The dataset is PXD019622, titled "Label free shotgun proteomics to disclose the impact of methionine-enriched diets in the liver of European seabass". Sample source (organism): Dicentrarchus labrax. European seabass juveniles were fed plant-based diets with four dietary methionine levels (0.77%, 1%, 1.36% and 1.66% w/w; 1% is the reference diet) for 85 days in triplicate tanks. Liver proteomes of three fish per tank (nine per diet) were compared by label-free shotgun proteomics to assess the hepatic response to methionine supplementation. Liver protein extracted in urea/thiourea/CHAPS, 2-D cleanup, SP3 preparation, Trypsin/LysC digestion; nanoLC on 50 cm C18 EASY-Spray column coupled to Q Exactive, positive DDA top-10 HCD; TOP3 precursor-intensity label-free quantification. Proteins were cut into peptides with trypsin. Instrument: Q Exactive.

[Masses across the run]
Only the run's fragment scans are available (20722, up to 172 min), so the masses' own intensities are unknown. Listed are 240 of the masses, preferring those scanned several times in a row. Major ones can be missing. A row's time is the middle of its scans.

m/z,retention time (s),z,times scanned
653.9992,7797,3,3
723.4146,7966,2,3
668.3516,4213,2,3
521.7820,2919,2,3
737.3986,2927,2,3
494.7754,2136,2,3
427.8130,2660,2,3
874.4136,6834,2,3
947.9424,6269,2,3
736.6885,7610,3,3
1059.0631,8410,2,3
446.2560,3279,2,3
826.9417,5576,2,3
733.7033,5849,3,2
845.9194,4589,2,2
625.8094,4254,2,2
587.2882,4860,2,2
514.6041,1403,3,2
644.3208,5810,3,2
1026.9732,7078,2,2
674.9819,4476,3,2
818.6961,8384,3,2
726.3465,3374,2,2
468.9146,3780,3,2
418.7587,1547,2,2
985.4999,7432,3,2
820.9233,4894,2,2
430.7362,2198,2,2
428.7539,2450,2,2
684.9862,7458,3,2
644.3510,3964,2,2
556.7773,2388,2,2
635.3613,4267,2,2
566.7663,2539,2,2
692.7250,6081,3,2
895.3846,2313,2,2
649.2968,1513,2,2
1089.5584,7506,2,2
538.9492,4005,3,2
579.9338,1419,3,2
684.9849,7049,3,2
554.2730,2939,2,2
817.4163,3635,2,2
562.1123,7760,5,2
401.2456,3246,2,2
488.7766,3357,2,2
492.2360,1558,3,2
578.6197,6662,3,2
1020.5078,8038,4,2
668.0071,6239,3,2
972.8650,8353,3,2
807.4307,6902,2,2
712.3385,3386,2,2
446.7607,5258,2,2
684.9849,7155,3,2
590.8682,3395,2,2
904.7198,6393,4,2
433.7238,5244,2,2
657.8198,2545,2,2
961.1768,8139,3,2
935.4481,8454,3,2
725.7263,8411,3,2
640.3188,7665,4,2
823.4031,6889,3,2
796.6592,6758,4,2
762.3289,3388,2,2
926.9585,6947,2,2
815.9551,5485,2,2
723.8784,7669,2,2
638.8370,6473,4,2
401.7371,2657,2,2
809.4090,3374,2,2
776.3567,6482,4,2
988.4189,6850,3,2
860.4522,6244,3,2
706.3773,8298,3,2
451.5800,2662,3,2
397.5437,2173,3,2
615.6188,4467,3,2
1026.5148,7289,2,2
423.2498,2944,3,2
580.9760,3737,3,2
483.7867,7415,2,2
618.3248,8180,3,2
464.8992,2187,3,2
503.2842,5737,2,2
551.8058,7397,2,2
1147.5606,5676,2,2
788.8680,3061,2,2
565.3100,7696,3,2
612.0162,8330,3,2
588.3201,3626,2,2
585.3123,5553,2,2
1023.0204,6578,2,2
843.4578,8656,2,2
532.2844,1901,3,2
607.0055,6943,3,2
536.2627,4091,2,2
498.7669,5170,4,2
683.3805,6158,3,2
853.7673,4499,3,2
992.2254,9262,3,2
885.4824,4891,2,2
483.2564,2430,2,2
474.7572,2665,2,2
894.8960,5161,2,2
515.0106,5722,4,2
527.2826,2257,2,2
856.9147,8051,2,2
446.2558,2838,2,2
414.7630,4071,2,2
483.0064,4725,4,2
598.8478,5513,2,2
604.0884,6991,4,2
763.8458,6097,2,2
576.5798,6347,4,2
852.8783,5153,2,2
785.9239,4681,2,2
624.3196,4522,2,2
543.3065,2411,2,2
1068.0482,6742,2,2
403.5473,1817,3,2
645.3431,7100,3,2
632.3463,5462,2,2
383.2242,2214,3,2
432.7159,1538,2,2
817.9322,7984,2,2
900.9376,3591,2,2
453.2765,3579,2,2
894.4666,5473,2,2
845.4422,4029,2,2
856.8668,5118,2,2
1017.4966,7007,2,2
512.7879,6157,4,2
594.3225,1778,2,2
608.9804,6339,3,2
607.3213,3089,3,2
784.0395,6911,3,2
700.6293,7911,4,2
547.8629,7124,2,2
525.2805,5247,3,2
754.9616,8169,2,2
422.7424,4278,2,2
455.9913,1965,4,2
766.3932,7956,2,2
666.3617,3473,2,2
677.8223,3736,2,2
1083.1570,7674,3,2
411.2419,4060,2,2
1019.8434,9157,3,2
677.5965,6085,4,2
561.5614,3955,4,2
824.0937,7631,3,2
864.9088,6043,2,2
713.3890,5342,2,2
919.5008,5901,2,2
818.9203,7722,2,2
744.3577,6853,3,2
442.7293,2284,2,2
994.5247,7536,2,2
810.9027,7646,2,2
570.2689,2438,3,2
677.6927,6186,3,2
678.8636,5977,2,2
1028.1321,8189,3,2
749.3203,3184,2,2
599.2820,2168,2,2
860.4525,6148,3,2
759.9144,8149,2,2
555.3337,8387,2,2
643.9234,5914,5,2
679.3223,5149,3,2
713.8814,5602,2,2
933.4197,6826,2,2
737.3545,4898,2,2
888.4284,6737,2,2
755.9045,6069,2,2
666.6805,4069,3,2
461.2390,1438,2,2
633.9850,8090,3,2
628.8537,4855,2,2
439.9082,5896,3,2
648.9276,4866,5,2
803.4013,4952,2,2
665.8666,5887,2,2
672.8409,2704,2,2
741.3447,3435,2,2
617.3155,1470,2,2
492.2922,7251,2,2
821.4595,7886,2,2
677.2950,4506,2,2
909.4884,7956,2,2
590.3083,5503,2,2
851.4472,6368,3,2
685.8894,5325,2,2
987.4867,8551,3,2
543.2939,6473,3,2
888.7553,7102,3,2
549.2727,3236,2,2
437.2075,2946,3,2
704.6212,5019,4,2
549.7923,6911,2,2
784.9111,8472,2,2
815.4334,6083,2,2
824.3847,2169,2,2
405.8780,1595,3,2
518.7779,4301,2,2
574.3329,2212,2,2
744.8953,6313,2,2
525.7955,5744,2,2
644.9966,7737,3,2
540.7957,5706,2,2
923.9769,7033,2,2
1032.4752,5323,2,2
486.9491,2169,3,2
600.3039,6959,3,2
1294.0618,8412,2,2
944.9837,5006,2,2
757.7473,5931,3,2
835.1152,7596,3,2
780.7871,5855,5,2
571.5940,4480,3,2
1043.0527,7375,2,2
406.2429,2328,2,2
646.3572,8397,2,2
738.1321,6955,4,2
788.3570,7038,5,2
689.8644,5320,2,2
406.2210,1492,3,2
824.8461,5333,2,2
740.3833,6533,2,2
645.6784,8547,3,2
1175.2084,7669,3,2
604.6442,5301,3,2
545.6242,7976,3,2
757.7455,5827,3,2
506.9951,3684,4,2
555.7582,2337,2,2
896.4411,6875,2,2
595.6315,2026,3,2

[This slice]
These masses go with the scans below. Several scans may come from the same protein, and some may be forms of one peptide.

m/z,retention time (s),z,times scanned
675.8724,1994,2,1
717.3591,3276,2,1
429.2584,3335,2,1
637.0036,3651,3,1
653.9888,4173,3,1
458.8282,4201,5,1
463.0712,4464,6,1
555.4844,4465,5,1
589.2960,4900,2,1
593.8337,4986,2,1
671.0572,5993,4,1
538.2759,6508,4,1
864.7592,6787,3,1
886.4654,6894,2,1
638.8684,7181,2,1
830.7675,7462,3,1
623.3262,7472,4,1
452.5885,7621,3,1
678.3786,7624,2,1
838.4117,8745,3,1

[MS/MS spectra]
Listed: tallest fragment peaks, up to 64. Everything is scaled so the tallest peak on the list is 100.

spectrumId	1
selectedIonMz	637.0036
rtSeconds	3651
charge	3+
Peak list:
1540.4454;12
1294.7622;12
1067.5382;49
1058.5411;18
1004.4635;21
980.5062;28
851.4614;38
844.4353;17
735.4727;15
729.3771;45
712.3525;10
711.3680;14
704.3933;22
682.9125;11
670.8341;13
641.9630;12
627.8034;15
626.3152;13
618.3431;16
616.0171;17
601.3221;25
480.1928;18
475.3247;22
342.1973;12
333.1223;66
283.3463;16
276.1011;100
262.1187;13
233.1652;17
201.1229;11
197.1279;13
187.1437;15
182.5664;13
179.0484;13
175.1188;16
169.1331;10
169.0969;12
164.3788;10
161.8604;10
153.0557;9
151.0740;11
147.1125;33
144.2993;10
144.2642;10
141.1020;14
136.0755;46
Interpretation: KETLEQLSEFNDSLKK
Certainty: confident
Close rivals: nothing close
Protein: Leucine zipper and CTNNBIP1 domain containing (lzic, A0A8P4KFA3)
Fragment matches: y1 147.1125, y4 475.3247, b5 601.3221, y6 704.3933, b6-H2O 711.3680, b6-NH3 712.3525, b6 729.3771, y7 851.4614, y8 980.5062, b9 1058.5411, y9 1067.5382

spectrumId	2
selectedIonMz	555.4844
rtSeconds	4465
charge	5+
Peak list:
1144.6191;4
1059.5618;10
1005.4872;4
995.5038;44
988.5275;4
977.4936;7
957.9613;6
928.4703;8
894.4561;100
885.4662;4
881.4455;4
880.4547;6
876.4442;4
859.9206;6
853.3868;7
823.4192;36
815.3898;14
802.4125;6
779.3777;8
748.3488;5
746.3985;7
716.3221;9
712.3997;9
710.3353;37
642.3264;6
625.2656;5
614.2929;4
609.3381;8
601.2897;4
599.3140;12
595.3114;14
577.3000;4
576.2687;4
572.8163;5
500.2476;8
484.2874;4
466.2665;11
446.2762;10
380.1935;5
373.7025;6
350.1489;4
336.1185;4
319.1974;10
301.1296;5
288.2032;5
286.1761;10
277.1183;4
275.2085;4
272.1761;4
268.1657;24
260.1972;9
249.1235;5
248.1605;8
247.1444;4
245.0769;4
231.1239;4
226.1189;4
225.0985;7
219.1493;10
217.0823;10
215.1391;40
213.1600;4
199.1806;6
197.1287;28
Interpretation: IVDRIDTDKDGYVSHAELHYWIK
Certainty: confident
Close rivals: nothing close
Protein: EF-hand domain-containing protein (rcn3, A0A8C4DRV7)
Fragment matches: b2 213.1600, y2 260.1972, y5^2 373.7025, y3 446.2762, b4 484.2874, b10-H2O^2 577.3000, y4 609.3381, y10^2 642.3264, b6 712.3997, y5 746.3985, b8 928.4703, b17^2 957.9613, y7 988.5275, y8 1059.5618
Probable second peptide in the scan: ITALDEFATK [z=2] - b2 215.1391, y2 248.1605, b3 286.1761, y3 319.1974, y4 466.2665, y5 595.3114, y6 710.3353, y7 823.4192, y8 894.4561, y9 995.5038

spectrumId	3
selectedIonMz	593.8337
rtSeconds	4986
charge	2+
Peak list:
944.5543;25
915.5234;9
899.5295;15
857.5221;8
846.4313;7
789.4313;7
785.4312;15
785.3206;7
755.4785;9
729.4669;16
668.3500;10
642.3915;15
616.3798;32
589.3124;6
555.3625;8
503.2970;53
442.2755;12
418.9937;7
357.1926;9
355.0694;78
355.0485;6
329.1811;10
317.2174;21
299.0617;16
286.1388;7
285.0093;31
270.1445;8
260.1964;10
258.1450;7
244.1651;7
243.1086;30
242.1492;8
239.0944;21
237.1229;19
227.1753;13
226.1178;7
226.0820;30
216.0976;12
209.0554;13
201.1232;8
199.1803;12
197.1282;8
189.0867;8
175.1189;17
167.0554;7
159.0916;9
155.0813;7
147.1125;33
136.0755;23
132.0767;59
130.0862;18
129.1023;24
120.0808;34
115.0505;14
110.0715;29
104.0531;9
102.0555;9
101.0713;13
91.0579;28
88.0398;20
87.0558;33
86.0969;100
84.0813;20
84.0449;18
Interpretation: NQSQLIWGIK
Certainty: confident
Close rivals: nothing close
Protein: Poly [ADP-ribose] polymerase (A0A8C4HHY2)
Fragment matches: imm Q-NH3 84.0449, imm K-NH3 84.0813, imm L/I 86.0969, a1 87.0558, imm Q 101.0713, y1-H2O 129.1023, y1-NH3 130.0862, y1 147.1125, imm W 159.0916, b2-NH3 226.0820, b2 243.1086, y2 260.1964, y3 317.2174, internal SQL 329.1811, internal IWG 357.1926, y4 503.2970, y5 616.3798, y6 729.4669, y7 857.5221, y8 944.5543

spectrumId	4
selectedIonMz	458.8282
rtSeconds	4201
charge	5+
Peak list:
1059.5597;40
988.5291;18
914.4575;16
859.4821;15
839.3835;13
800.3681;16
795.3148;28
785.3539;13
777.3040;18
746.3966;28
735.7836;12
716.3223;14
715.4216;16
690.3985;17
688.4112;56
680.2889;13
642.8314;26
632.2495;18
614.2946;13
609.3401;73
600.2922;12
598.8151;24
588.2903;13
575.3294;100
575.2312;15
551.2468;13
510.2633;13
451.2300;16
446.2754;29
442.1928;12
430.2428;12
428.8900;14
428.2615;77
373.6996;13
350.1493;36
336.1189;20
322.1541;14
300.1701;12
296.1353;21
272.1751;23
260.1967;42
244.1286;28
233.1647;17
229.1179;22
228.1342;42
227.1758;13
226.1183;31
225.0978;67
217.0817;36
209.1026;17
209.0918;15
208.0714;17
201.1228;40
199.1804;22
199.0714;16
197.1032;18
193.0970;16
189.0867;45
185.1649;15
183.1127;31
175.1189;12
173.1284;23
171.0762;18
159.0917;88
Relative to scan 2, this peptide measures about 483.28 Da lighter. Shared peaks include scan 2's y2, y3, y4, y5, y5^2, y7 and y8. Moved by the same mass, divided by the ion's charge: that scan's b6 to 229.1179 (b2 here), b17^2 to 716.3223 (b13^2 here).
Interpretation: IDTDKDGYVSHAELHYWIK
Certainty: confident
Close rivals: nothing close
Protein: EF-hand domain-containing protein (rcn3, A0A8C4DRV7)
Fragment matches: imm W 159.0917, a2 201.1228, b2 229.1179, y2 260.1967, internal SHA 296.1353, internal DGY 336.1189, y5^2 373.6996, y6^2 430.2428, y3 446.2754, internal HAEL 451.2300, y9^2 598.8151, internal LHYW 600.2922, y4 609.3401, b13^2 716.3223, y5 746.3966, y6 859.4821, y15-H2O^2 914.4575, y7 988.5291, y8 1059.5597

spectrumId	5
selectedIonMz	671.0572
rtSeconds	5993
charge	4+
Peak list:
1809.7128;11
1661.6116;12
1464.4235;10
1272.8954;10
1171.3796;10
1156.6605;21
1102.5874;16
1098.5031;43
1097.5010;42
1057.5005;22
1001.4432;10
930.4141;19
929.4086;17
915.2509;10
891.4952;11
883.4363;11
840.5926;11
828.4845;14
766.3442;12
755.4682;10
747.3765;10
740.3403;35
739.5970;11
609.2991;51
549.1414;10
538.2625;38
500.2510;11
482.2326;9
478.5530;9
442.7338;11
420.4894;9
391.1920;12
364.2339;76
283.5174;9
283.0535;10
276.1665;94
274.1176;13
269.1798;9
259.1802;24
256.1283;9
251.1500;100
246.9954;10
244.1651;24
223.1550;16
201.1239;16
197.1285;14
Interpretation: LHIPWGDQDNQQHGDSLMAFDTR
Certainty: probable
Close rivals: nothing close
Protein: G protein subunit alpha 13 (GNA13, E6ZHU5)
Fragment matches: internal SL 201.1239, a2 223.1550, b2 251.1500, y2 276.1665, b3 364.2339, y3 391.1920, y4 538.2625, y5 609.2991, y6 740.3403

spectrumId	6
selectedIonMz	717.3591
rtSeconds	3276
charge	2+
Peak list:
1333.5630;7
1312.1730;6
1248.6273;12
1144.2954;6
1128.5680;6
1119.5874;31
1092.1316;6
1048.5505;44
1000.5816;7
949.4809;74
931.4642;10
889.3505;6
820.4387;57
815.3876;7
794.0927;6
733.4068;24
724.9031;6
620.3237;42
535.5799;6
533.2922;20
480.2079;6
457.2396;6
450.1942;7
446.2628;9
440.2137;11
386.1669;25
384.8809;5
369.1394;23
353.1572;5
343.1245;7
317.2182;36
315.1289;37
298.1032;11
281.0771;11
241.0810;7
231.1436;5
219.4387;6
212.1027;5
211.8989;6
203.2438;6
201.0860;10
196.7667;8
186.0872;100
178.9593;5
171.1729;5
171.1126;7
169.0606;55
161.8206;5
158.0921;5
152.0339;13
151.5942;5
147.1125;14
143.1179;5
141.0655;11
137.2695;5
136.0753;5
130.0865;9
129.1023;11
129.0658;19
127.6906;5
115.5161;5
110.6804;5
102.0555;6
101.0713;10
Interpretation: GQEAVESLSSEGLK
Certainty: confident
Close rivals: nothing close
Protein: carbonyl reductase (NADPH) (cbr1, A0A1L2DSA5)
Fragment matches: imm Q 101.0713, imm E 102.0555, y1-H2O 129.1023, y1-NH3 130.0865, internal AV-CO 143.1179, y1 147.1125, a2 158.0921, b2-NH3 169.0606, internal AV 171.1126, b2 186.0872, internal EA 201.0860, b3-NH3 298.1032, b3 315.1289, y3 317.2182, b4-NH3 369.1394, b4 386.1669, y4 446.2628, y5 533.2922, y6 620.3237, y7 733.4068, y8 820.4387, y9-H2O 931.4642, y9 949.4809, y10 1048.5505, y11 1119.5874, y12 1248.6273

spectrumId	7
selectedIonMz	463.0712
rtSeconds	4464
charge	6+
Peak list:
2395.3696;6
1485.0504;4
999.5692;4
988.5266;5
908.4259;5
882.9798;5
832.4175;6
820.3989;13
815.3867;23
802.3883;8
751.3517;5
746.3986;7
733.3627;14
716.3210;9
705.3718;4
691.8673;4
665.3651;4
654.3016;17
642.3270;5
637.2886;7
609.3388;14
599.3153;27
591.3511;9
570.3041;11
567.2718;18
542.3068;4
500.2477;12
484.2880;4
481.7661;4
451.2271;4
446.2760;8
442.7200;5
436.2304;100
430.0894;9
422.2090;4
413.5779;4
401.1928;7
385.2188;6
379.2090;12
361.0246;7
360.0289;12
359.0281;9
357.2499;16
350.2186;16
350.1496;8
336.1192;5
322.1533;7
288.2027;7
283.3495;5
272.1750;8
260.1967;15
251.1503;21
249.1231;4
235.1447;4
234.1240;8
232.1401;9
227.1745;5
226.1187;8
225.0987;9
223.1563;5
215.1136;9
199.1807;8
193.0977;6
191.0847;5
Same neutral mass as scan 2, in a different charge state and at about the same time. The peaks in common include scan 2's b4, y2, y3, y4, y5, y7 and y10^2.
Interpretation: IVDRIDTDKDGYVSHAELHYWIK
Certainty: probable
Close rivals: nothing close
Protein: EF-hand domain-containing protein (rcn3, A0A8C4DRV7)
Fragment matches: y2 260.1967, y3 446.2760, b4 484.2880, y4 609.3388, y10^2 642.3270, y11^2 691.8673, y5 746.3986, y7 988.5266

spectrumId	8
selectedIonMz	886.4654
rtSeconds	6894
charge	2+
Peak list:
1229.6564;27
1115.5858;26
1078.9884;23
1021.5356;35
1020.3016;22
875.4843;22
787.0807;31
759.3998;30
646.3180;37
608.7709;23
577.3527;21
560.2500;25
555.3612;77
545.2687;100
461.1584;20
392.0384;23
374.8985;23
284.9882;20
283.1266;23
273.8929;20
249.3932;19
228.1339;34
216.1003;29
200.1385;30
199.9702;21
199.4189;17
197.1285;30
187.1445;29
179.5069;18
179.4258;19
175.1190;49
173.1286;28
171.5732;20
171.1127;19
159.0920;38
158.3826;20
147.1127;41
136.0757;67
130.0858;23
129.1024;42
Interpretation: unidentified

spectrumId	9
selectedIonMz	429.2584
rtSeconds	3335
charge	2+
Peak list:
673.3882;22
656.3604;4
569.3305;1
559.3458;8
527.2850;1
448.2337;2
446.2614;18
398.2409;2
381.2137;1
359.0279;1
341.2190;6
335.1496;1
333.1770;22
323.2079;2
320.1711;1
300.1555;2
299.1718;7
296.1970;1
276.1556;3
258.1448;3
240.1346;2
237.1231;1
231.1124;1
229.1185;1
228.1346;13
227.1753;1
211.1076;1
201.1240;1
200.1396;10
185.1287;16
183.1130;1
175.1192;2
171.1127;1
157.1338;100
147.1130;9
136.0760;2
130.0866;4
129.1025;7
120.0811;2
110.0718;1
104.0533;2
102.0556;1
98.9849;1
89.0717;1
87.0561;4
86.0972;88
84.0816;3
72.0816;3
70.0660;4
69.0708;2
Interpretation: AINLLGEK
Certainty: confident
Close rivals: nothing close
Protein: Dihydrolipoyllysine-residue succinyltransferase component of 2-oxoglutarate dehydrogenase complex, mitochondrial (dlst, A0A8C4EJH4)
Fragment matches: imm K-NH3 84.0816, imm L/I 86.0972, imm N 87.0561, imm E 102.0556, y1-H2O 129.1025, y1-NH3 130.0866, y1 147.1130, a2 157.1338, internal LG 171.1127, b2 185.1287, internal IN-CO 200.1396, internal LL 227.1753, internal IN 228.1346, y2-H2O 258.1448, y2 276.1556, b3 299.1718, internal LGE 300.1555, y3 333.1770, internal INL 341.2190, internal NLLG 398.2409, y4 446.2614, y5 559.3458, y6-NH3 656.3604, y6 673.3882

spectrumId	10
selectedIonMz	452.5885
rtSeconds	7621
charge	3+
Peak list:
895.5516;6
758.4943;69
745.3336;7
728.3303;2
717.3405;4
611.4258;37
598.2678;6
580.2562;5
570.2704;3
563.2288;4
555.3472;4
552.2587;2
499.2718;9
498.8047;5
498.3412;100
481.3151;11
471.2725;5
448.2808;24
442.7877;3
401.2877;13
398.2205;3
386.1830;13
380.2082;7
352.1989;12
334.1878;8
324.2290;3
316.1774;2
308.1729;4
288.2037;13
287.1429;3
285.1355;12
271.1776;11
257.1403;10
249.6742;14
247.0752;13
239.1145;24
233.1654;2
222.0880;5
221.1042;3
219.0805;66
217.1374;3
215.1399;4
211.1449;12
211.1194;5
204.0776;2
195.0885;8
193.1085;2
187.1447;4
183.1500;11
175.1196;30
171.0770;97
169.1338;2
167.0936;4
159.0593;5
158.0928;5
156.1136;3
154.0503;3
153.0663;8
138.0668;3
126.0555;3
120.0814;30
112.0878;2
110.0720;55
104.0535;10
Interpretation: DMLTHFLPIIR
Certainty: confident
Close rivals: nothing close
Protein: carbonyl reductase (NADPH) (cbr1, A0A1L2DSA5)
Fragment matches: imm M 104.0535, imm H 110.0720, imm R-NH3 112.0878, imm F 120.0814, y1-NH3 158.0928, y1 175.1196, internal LP-CO 183.1500, internal LT-CO 187.1447, internal TH-CO 211.1194, internal LP 211.1449, internal LT 215.1399, a2 219.0805, internal TH-H2O 221.1042, internal TH 239.1145, b2 247.0752, y4^2 249.6742, internal HF-CO 257.1403, y2-NH3 271.1776, internal HF 285.1355, y2 288.2037, internal LPI 324.2290, internal LTH-H2O 334.1878, internal LTH 352.1989, internal THF 386.1830, internal HFL 398.2205, y3 401.2877, y7^2 448.2808, y4-NH3 481.3151, y4 498.3412, y8^2 498.8047, y9^2 555.3472, a5 570.2704, b5-H2O 580.2562, b5 598.2678, y5 611.4258, a6 717.3405, b6 745.3336, y6 758.4943, y7 895.5516

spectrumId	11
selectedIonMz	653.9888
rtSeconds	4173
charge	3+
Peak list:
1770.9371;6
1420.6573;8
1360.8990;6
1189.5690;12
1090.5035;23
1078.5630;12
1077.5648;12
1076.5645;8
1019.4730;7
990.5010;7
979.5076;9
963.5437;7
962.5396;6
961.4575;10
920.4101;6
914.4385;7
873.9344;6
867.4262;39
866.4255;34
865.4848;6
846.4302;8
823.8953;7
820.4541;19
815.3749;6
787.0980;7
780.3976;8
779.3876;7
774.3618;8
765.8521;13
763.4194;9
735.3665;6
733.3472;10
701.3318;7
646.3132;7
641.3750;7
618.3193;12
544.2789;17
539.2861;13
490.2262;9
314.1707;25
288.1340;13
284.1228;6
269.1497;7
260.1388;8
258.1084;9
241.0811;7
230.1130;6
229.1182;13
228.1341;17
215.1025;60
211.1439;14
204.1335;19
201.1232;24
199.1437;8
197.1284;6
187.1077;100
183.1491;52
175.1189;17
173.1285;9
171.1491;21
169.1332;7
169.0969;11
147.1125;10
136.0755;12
Interpretation: DVVVQETVEDIDKNGDGK
Certainty: confident
Close rivals: nothing close
Protein: EF-hand domain-containing protein (rcn3, A0A8C4DRV7)
Fragment matches: y1 147.1125, a2 187.1077, y2 204.1335, b2 215.1025, b3 314.1707, y5 490.2262, y6 618.3193, y13-H2O^2 701.3318, y7 733.3472, y14-NH3^2 765.8521, y14^2 774.3618, y15-NH3^2 815.3749, y15^2 823.8953, y8 846.4302, y9 961.4575, y10 1090.5035, y11 1189.5690

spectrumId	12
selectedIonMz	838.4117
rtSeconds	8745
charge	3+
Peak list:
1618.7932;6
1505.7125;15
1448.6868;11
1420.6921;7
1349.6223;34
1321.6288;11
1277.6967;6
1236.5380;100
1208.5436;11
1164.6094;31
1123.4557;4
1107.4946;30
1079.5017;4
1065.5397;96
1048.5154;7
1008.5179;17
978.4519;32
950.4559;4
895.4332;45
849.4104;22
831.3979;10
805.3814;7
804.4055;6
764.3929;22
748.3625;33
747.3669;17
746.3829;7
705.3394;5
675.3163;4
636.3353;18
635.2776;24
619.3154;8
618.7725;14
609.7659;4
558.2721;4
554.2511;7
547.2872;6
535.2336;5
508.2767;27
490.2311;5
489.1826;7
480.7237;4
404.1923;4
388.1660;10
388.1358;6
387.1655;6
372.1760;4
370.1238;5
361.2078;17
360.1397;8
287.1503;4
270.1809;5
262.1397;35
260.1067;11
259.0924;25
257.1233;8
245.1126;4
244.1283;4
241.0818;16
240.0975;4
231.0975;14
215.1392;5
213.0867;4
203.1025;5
Interpretation: FRSEDITEEELVGLMQQFVDK
Certainty: confident
Close rivals: nothing close
Protein: carbonyl reductase (NADPH) (cbr1, A0A1L2DSA5)
Fragment matches: internal TE-CO 203.1025, internal TE-H2O 213.0867, internal IT 215.1392, internal TE 231.0975, internal EE-H2O 241.0818, y2-H2O 244.1283, y2-NH3 245.1126, internal QQ 257.1233, internal EE 259.0924, internal MQ 260.1067, y2 262.1397, internal LVG 270.1809, b2-NH3 287.1503, internal TEE 360.1397, y3 361.2078, internal EEE-H2O 370.1238, internal EEL 372.1760, internal EEE 388.1358, internal MQQ 388.1660, internal QQF 404.1923, b8-H2O^2 480.7237, internal TEEE 489.1826, internal QFVD 490.2311, y4 508.2767, internal MQQF 535.2336, b9^2 554.2511, b10-H2O^2 609.7659, b10^2 618.7725, b5 635.2776, y5 636.3353, b11^2 675.3163, y6-H2O 746.3829, y6-NH3 747.3669, b6 748.3625, y6 764.3929, b7-H2O 831.3979, b7 849.4104, y7 895.4332, a8 950.4559, b8 978.4519, y8 1008.5179, y9-NH3 1048.5154, y9 1065.5397, a9 1079.5017, b9 1107.4946, y10 1164.6094, a10 1208.5436, b10 1236.5380, y11 1277.6967, a11 1321.6288, b11 1349.6223, a12 1420.6921, b12 1448.6868, b13 1505.7125, b14 1618.7932

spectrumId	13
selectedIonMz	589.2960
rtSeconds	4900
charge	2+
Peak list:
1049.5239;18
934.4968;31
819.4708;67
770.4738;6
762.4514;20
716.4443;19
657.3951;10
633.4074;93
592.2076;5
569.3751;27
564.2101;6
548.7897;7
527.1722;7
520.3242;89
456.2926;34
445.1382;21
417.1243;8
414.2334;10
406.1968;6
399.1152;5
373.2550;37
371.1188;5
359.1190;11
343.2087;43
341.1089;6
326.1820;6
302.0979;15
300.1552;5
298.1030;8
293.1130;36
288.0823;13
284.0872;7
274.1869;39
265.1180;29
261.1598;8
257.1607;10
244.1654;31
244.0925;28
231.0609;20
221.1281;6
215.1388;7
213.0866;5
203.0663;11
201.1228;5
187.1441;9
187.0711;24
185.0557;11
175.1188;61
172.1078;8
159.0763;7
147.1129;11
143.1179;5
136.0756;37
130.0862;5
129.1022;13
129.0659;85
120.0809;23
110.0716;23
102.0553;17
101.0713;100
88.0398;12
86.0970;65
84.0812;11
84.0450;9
Interpretation: GADDGELFVVR
Certainty: confident
Close rivals: nothing close
Protein: 2'-deoxynucleoside 5'-phosphate N-hydrolase 1 (DNPH1, A0A8P4K0T0)
Fragment matches: imm E-H2O 84.0450, imm L/I 86.0970, imm D 88.0398, a2 101.0713, imm E 102.0553, imm F 120.0809, b2 129.0659, internal AD-CO 159.0763, y1 175.1188, internal AD 187.0711, internal DD-CO 203.0663, internal DD 231.0609, b3 244.0925, y2-NH3 257.1607, internal LF 261.1598, y2 274.1869, internal DDG 288.0823, internal GEL 300.1552, internal ADD 302.0979, b4-H2O 341.1089, b4 359.1190, y3 373.2550, internal DDGE 417.1243, y4 520.3242, b6-H2O 527.1722, y5 633.4074, y6 762.4514, y7 819.4708, y8 934.4968, y9 1049.5239

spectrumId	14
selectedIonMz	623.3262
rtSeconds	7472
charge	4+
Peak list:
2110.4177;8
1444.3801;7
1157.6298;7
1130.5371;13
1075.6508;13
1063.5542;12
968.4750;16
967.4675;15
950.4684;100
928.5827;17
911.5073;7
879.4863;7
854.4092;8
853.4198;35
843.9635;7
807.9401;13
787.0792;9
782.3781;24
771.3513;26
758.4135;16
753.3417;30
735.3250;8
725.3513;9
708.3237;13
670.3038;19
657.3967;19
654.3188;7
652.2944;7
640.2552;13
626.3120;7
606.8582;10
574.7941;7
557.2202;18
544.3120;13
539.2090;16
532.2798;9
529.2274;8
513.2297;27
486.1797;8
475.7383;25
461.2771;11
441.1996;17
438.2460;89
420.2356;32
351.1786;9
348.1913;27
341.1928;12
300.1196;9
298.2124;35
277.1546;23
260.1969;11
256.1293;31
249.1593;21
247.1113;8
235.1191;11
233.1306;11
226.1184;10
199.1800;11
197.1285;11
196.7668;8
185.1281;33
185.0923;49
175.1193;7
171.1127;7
Interpretation: SPDEGAITPVYLALLPAGATDPHGK
Certainty: confident
Close rivals: nothing close
Protein: carbonyl reductase (NADPH) (cbr1, A0A1L2DSA5)
Fragment matches: b2 185.0923, internal AI 185.1281, internal PV 197.1285, internal PAG 226.1184, internal PH 235.1191, internal YL-CO 249.1593, internal YL 277.1546, internal LAL 298.2124, b3 300.1196, y3 341.1928, internal YLA 348.1913, y4-H2O 420.2356, y4 438.2460, internal YLAL 461.2771, y10^2 475.7383, b5 486.1797, internal PAGATD 513.2297, a6 529.2274, y11^2 532.2798, b6-H2O 539.2090, internal PVYLA 544.3120, b6 557.2202, b7-H2O 652.2944, y6 654.3188, internal PVYLAL 657.3967, b7 670.3038, y7-NH3 708.3237, y7 725.3513, b8-H2O 753.3417, b8 771.3513, y8 782.3781, y9 853.4198, y10 950.4684, b10 967.4675, b10 M+1 968.4750, y11 1063.5542, b11 1130.5371

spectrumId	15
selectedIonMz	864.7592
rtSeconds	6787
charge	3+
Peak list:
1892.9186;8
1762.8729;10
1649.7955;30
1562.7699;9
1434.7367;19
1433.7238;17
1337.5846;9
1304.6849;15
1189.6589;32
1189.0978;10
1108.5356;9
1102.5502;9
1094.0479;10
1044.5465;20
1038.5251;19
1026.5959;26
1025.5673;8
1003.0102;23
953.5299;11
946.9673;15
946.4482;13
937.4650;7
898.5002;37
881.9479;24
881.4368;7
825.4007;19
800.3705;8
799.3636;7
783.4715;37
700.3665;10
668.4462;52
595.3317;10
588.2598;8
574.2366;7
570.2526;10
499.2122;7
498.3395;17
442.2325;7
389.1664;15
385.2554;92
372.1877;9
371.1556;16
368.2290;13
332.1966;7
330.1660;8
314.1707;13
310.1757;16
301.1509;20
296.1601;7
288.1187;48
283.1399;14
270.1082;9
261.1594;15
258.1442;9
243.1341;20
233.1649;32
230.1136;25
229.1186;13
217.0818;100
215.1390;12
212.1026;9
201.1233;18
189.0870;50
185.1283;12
Interpretation: SEATQALELSEEDYKDDGLIPLR
Certainty: confident
Close rivals: nothing close
Protein: Thioredoxin-like protein 1 (txnl1, A0A8C4DQ79)
Fragment matches: internal AL 185.1283, a2 189.0870, internal LS 201.1233, internal TQ-H2O 212.1026, internal LE-CO 215.1390, b2 217.0818, internal TQ 230.1136, internal LE 243.1341, b3-H2O 270.1082, internal ATQ-H2O 283.1399, b3 288.1187, internal ALE-H2O 296.1601, internal ATQ 301.1509, internal ALE 314.1707, internal ELS 330.1660, y3-NH3 368.2290, b4-H2O 371.1556, internal ATQA 372.1877, y3 385.2554, b4 389.1664, internal QALE 442.2325, y4 498.3395, b5-H2O 499.2122, b6-H2O 570.2526, b6 588.2598, y10^2 595.3317, y6 668.4462, y7 783.4715, y14^2 825.4007, y15^2 881.9479, y8 898.5002, y16-H2O^2 937.4650, y17^2 1003.0102, y9 1026.5959, y18^2 1038.5251, y19-NH3^2 1094.0479, y19^2 1102.5502, y10 1189.6589, y11 1304.6849, y12 1433.7238, y12 M+1 1434.7367, y13 1562.7699, y14 1649.7955, y15 1762.8729

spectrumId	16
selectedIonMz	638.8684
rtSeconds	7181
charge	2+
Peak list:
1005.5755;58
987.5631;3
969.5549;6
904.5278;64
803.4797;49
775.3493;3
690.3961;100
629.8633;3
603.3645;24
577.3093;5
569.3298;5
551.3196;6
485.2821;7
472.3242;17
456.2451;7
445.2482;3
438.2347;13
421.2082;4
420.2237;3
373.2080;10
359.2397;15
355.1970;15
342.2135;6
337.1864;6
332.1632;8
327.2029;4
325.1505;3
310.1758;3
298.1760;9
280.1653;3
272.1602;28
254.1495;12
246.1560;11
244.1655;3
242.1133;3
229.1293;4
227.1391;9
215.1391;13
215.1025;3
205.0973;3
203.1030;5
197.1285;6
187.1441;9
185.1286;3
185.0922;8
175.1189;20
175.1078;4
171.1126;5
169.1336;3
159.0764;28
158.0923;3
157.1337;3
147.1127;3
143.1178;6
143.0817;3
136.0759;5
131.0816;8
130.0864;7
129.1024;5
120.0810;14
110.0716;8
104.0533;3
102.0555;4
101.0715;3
Interpretation: TGLTTLSMILAR
Certainty: confident
Close rivals: nothing close
Protein: carbonyl reductase (NADPH) (cbr1, A0A1L2DSA5)
Fragment matches: imm M 104.0533, a2 131.0816, internal GL-CO 143.1178, internal LA-CO 157.1337, y1-NH3 158.0923, b2 159.0764, internal GL 171.1126, internal TT-CO 175.1078, y1 175.1189, internal TT-H2O 185.0922, internal LA 185.1286, internal LT-CO 187.1441, internal LT-H2O 197.1285, internal TT 203.1030, internal LT 215.1391, y2-NH3 229.1293, a3 244.1655, y2 246.1560, b3-H2O 254.1495, b3 272.1602, internal LSM 332.1632, y6-NH3^2 337.1864, y3-NH3 342.2135, b4-H2O 355.1970, y3 359.2397, b4 373.2080, internal LSMI 445.2482, b5-H2O 456.2451, y4 472.3242, y10-NH3^2 551.3196, b6-H2O 569.3298, y5 603.3645, parent-H2O^2 629.8633, y6 690.3961, y7 803.4797, y8 904.5278, y9-H2O 987.5631, y9 1005.5755

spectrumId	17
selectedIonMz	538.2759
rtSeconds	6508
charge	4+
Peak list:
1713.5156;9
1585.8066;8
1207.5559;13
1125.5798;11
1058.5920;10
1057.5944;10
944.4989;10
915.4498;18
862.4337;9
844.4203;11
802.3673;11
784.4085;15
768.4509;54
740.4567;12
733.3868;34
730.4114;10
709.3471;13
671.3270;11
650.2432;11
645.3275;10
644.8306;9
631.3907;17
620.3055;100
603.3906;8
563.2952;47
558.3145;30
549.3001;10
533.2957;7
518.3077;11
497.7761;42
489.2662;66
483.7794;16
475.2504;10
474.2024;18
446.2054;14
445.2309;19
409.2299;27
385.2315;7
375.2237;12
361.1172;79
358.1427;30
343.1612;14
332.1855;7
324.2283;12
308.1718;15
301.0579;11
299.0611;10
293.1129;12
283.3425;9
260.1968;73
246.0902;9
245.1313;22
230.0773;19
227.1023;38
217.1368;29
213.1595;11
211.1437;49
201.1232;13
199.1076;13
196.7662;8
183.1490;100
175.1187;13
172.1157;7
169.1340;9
Interpretation: PIIGHLHPEMYEIMNDIK
Certainty: confident
Close rivals: nothing close
Protein: Alanine--glyoxylate aminotransferase (A0A8C4EA06)
Fragment matches: a2 183.1490, internal PE-CO 199.1076, b2 211.1437, internal IM-CO 217.1368, internal PE 227.1023, internal ND 230.0773, internal IM 245.1313, internal MN 246.0902, y2 260.1968, internal YE 293.1129, internal IGH 308.1718, b3 324.2283, b9^3 332.1855, internal NDI 343.1612, internal PEM 358.1427, internal MND 361.1172, y3 375.2237, internal GHLH 445.2309, internal IMND 474.2024, y4 489.2662, b9^2 497.7761, b5 518.3077, b10^2 563.2952, y5 620.3055, b6 631.3907, b11^2 644.8306, b11^2 M+1 645.3275, internal PEMYE 650.2432, b12^2 709.3471, y6 733.3868, a7 740.4567, b7 768.4509, y7-H2O 844.4203, y7 862.4337, b10 1125.5798

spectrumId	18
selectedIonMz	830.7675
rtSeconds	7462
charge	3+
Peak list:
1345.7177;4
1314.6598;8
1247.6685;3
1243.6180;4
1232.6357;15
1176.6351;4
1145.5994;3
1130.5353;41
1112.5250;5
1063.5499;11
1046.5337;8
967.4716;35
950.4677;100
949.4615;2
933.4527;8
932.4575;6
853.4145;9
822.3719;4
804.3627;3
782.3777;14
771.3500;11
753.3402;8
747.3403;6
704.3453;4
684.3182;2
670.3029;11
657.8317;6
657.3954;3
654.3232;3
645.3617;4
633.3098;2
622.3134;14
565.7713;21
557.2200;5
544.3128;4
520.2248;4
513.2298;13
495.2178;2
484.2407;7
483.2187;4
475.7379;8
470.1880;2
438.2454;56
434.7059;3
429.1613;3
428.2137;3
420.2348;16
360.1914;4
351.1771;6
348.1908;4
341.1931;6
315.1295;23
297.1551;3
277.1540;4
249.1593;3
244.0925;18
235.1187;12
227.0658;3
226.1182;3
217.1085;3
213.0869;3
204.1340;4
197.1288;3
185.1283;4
The same neutral mass as scan 14, at another charge and at about the same time. The peaks in common include that scan's y3, y4, y6, y8, y9, y10, y10^2 and y11.
Interpretation: SPDEGAITPVYLALLPAGATDPHGK
Certainty: likely
Close rivals: PSDEGAITPVYLALLPAGATDPHGK - unlikely
These differ by one swap of neighbours.
Protein: carbonyl reductase (NADPH) (cbr1, A0A1L2DSA5), if the peptide is right
Fragment matches (best match): internal AI 185.1283, internal PV 197.1288, y2 204.1340, internal PD 213.0869, internal PAG 226.1182, internal PH 235.1187, internal YL-CO 249.1593, internal YL 277.1540, internal PAGA 297.1551, y3 341.1931, internal YLA 348.1908, internal PVY 360.1914, y4-H2O 420.2348, b4 429.1613, y4 438.2454, internal PDEGA 470.1880, y10^2 475.7379, internal PAGATD 513.2298, internal PVYLA 544.3128, b6 557.2200, y6 654.3232, internal PVYLAL 657.3954, b7 670.3029, b8-H2O 753.3402, b8 771.3500, y8 782.3777, y9 853.4145, y10-H2O 932.4575, b10-H2O 949.4615, y10 950.4677, b10 967.4716, y11-NH3 1046.5337, y11 1063.5499, b11-H2O 1112.5250, b11 1130.5353, y12 1176.6351, b12 1243.6180, y13 1247.6685, b13 1314.6598

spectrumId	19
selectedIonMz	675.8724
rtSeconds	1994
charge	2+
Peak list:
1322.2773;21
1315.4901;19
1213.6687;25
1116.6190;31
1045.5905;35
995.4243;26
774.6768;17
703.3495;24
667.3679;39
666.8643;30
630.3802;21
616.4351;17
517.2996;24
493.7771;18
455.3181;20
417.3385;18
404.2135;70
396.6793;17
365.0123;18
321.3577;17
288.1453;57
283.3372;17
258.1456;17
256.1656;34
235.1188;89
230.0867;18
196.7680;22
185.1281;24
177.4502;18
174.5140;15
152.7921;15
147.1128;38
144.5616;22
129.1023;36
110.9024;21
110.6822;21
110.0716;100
Interpretation: HPASTVQILGAEK
Certainty: confident
Close rivals: nothing close
Protein: Nucleolar protein 58 (nop58, A0A8C4H7H3)
Fragment matches: imm H 110.0716, y1-H2O 129.1023, y1 147.1128, b2 235.1188, y2-H2O 258.1456, b3-H2O 288.1453, y4 404.2135, b10-H2O^2 493.7771, y5 517.2996, y6 630.3802, parent-H2O^2 666.8643, parent-NH3^2 667.3679, b7-H2O 703.3495, y10 1045.5905, y11 1116.6190, y12 1213.6687

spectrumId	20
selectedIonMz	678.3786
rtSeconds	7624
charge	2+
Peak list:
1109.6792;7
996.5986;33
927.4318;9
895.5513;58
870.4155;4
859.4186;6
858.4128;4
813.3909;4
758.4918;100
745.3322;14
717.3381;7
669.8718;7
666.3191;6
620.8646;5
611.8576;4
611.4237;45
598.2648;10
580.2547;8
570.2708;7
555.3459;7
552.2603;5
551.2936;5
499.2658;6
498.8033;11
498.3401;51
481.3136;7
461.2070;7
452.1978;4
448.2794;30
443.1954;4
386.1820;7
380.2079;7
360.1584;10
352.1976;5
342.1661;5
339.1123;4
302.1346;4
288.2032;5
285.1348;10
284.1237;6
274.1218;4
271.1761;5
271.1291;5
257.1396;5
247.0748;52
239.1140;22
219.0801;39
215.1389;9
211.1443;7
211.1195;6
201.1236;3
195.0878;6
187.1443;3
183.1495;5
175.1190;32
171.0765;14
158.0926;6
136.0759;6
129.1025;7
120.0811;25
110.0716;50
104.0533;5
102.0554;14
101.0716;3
Same neutral mass as scan 10, at another charge and at about the same time. Shared peaks include scan 10's y2, y4, y5, y6, y7, y7^2, y8^2 and y9^2.
Interpretation: DMLTHFLPIIR
Certainty: confident
Close rivals: nothing close
Protein: carbonyl reductase (NADPH) (cbr1, A0A1L2DSA5)
Fragment matches: imm M 104.0533, imm H 110.0716, imm F 120.0811, y1-NH3 158.0926, y1 175.1190, internal LP-CO 183.1495, internal LT-CO 187.1443, internal TH-CO 211.1195, internal LP 211.1443, internal LT 215.1389, a2 219.0801, internal TH 239.1140, b2 247.0748, internal HF-CO 257.1396, y2-NH3 271.1761, internal HF 285.1348, y2 288.2032, internal LTH 352.1976, b3 360.1584, internal THF 386.1820, b4-H2O 443.1954, y7^2 448.2794, b4 461.2070, y4-NH3 481.3136, y4 498.3401, y8^2 498.8033, internal LTHF 499.2658, y9^2 555.3459, a5 570.2708, b5-H2O 580.2547, b5 598.2648, y5 611.4237, y10-H2O^2 611.8576, y10^2 620.8646, parent-NH3^2 669.8718, a6 717.3381, b6 745.3322, y6 758.4918, b7 858.4128, y7 895.5513, y8 996.5986, y9 1109.6792

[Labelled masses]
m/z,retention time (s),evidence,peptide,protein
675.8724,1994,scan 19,HPASTVQILGAEK,nop58
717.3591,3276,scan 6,GQEAVESLSSEGLK,cbr1
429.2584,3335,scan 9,AINLLGEK,dlst
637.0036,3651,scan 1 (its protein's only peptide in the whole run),KETLEQLSEFNDSLKK,lzic (rests on one peptide)
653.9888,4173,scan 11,DVVVQETVEDIDKNGDGK,rcn3
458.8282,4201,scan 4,IDTDKDGYVSHAELHYWIK,rcn3
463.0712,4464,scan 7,IVDRIDTDKDGYVSHAELHYWIK,rcn3
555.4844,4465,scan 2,IVDRIDTDKDGYVSHAELHYWIK,rcn3
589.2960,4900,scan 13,GADDGELFVVR,DNPH1
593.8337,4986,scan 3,NQSQLIWGIK,Poly [ADP-ribose] polymerase (A0A8C4HHY2)
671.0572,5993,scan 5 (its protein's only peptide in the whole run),LHIPWGDQDNQQHGDSLMAFDTR,GNA13 (rests on one peptide)
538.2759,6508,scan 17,PIIGHLHPEMYEIMNDIK,Alanine--glyoxylate aminotransferase (A0A8C4EA06)
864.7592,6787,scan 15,SEATQALELSEEDYKDDGLIPLR,txnl1
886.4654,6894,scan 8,unknown,-
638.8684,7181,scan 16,TGLTTLSMILAR,cbr1
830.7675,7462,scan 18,SPDEGAITPVYLALLPAGATDPHGK (uncertain),"cbr1, if the peptide is right"
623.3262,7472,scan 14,SPDEGAITPVYLALLPAGATDPHGK,cbr1
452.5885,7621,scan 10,DMLTHFLPIIR,cbr1
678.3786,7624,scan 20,DMLTHFLPIIR,cbr1
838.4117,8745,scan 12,FRSEDITEEELVGLMQQFVDK,cbr1

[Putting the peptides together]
- Scans 2, 4, 7 and 11: 3 peptides of EF-hand domain-containing protein (rcn3, A0A8C4DRV7). These scans cover residues 78-100 and 194-211 of its 320 residues.
- Scans 6, 10, 12, 14, 16 and 20: 5 peptides of carbonyl reductase (NADPH) (cbr1, A0A1L2DSA5). These scans cover residues 41-54, 118-128, 156-176, 197-208 and 241-265 of its 275 residues. Scan 18 may belong here too.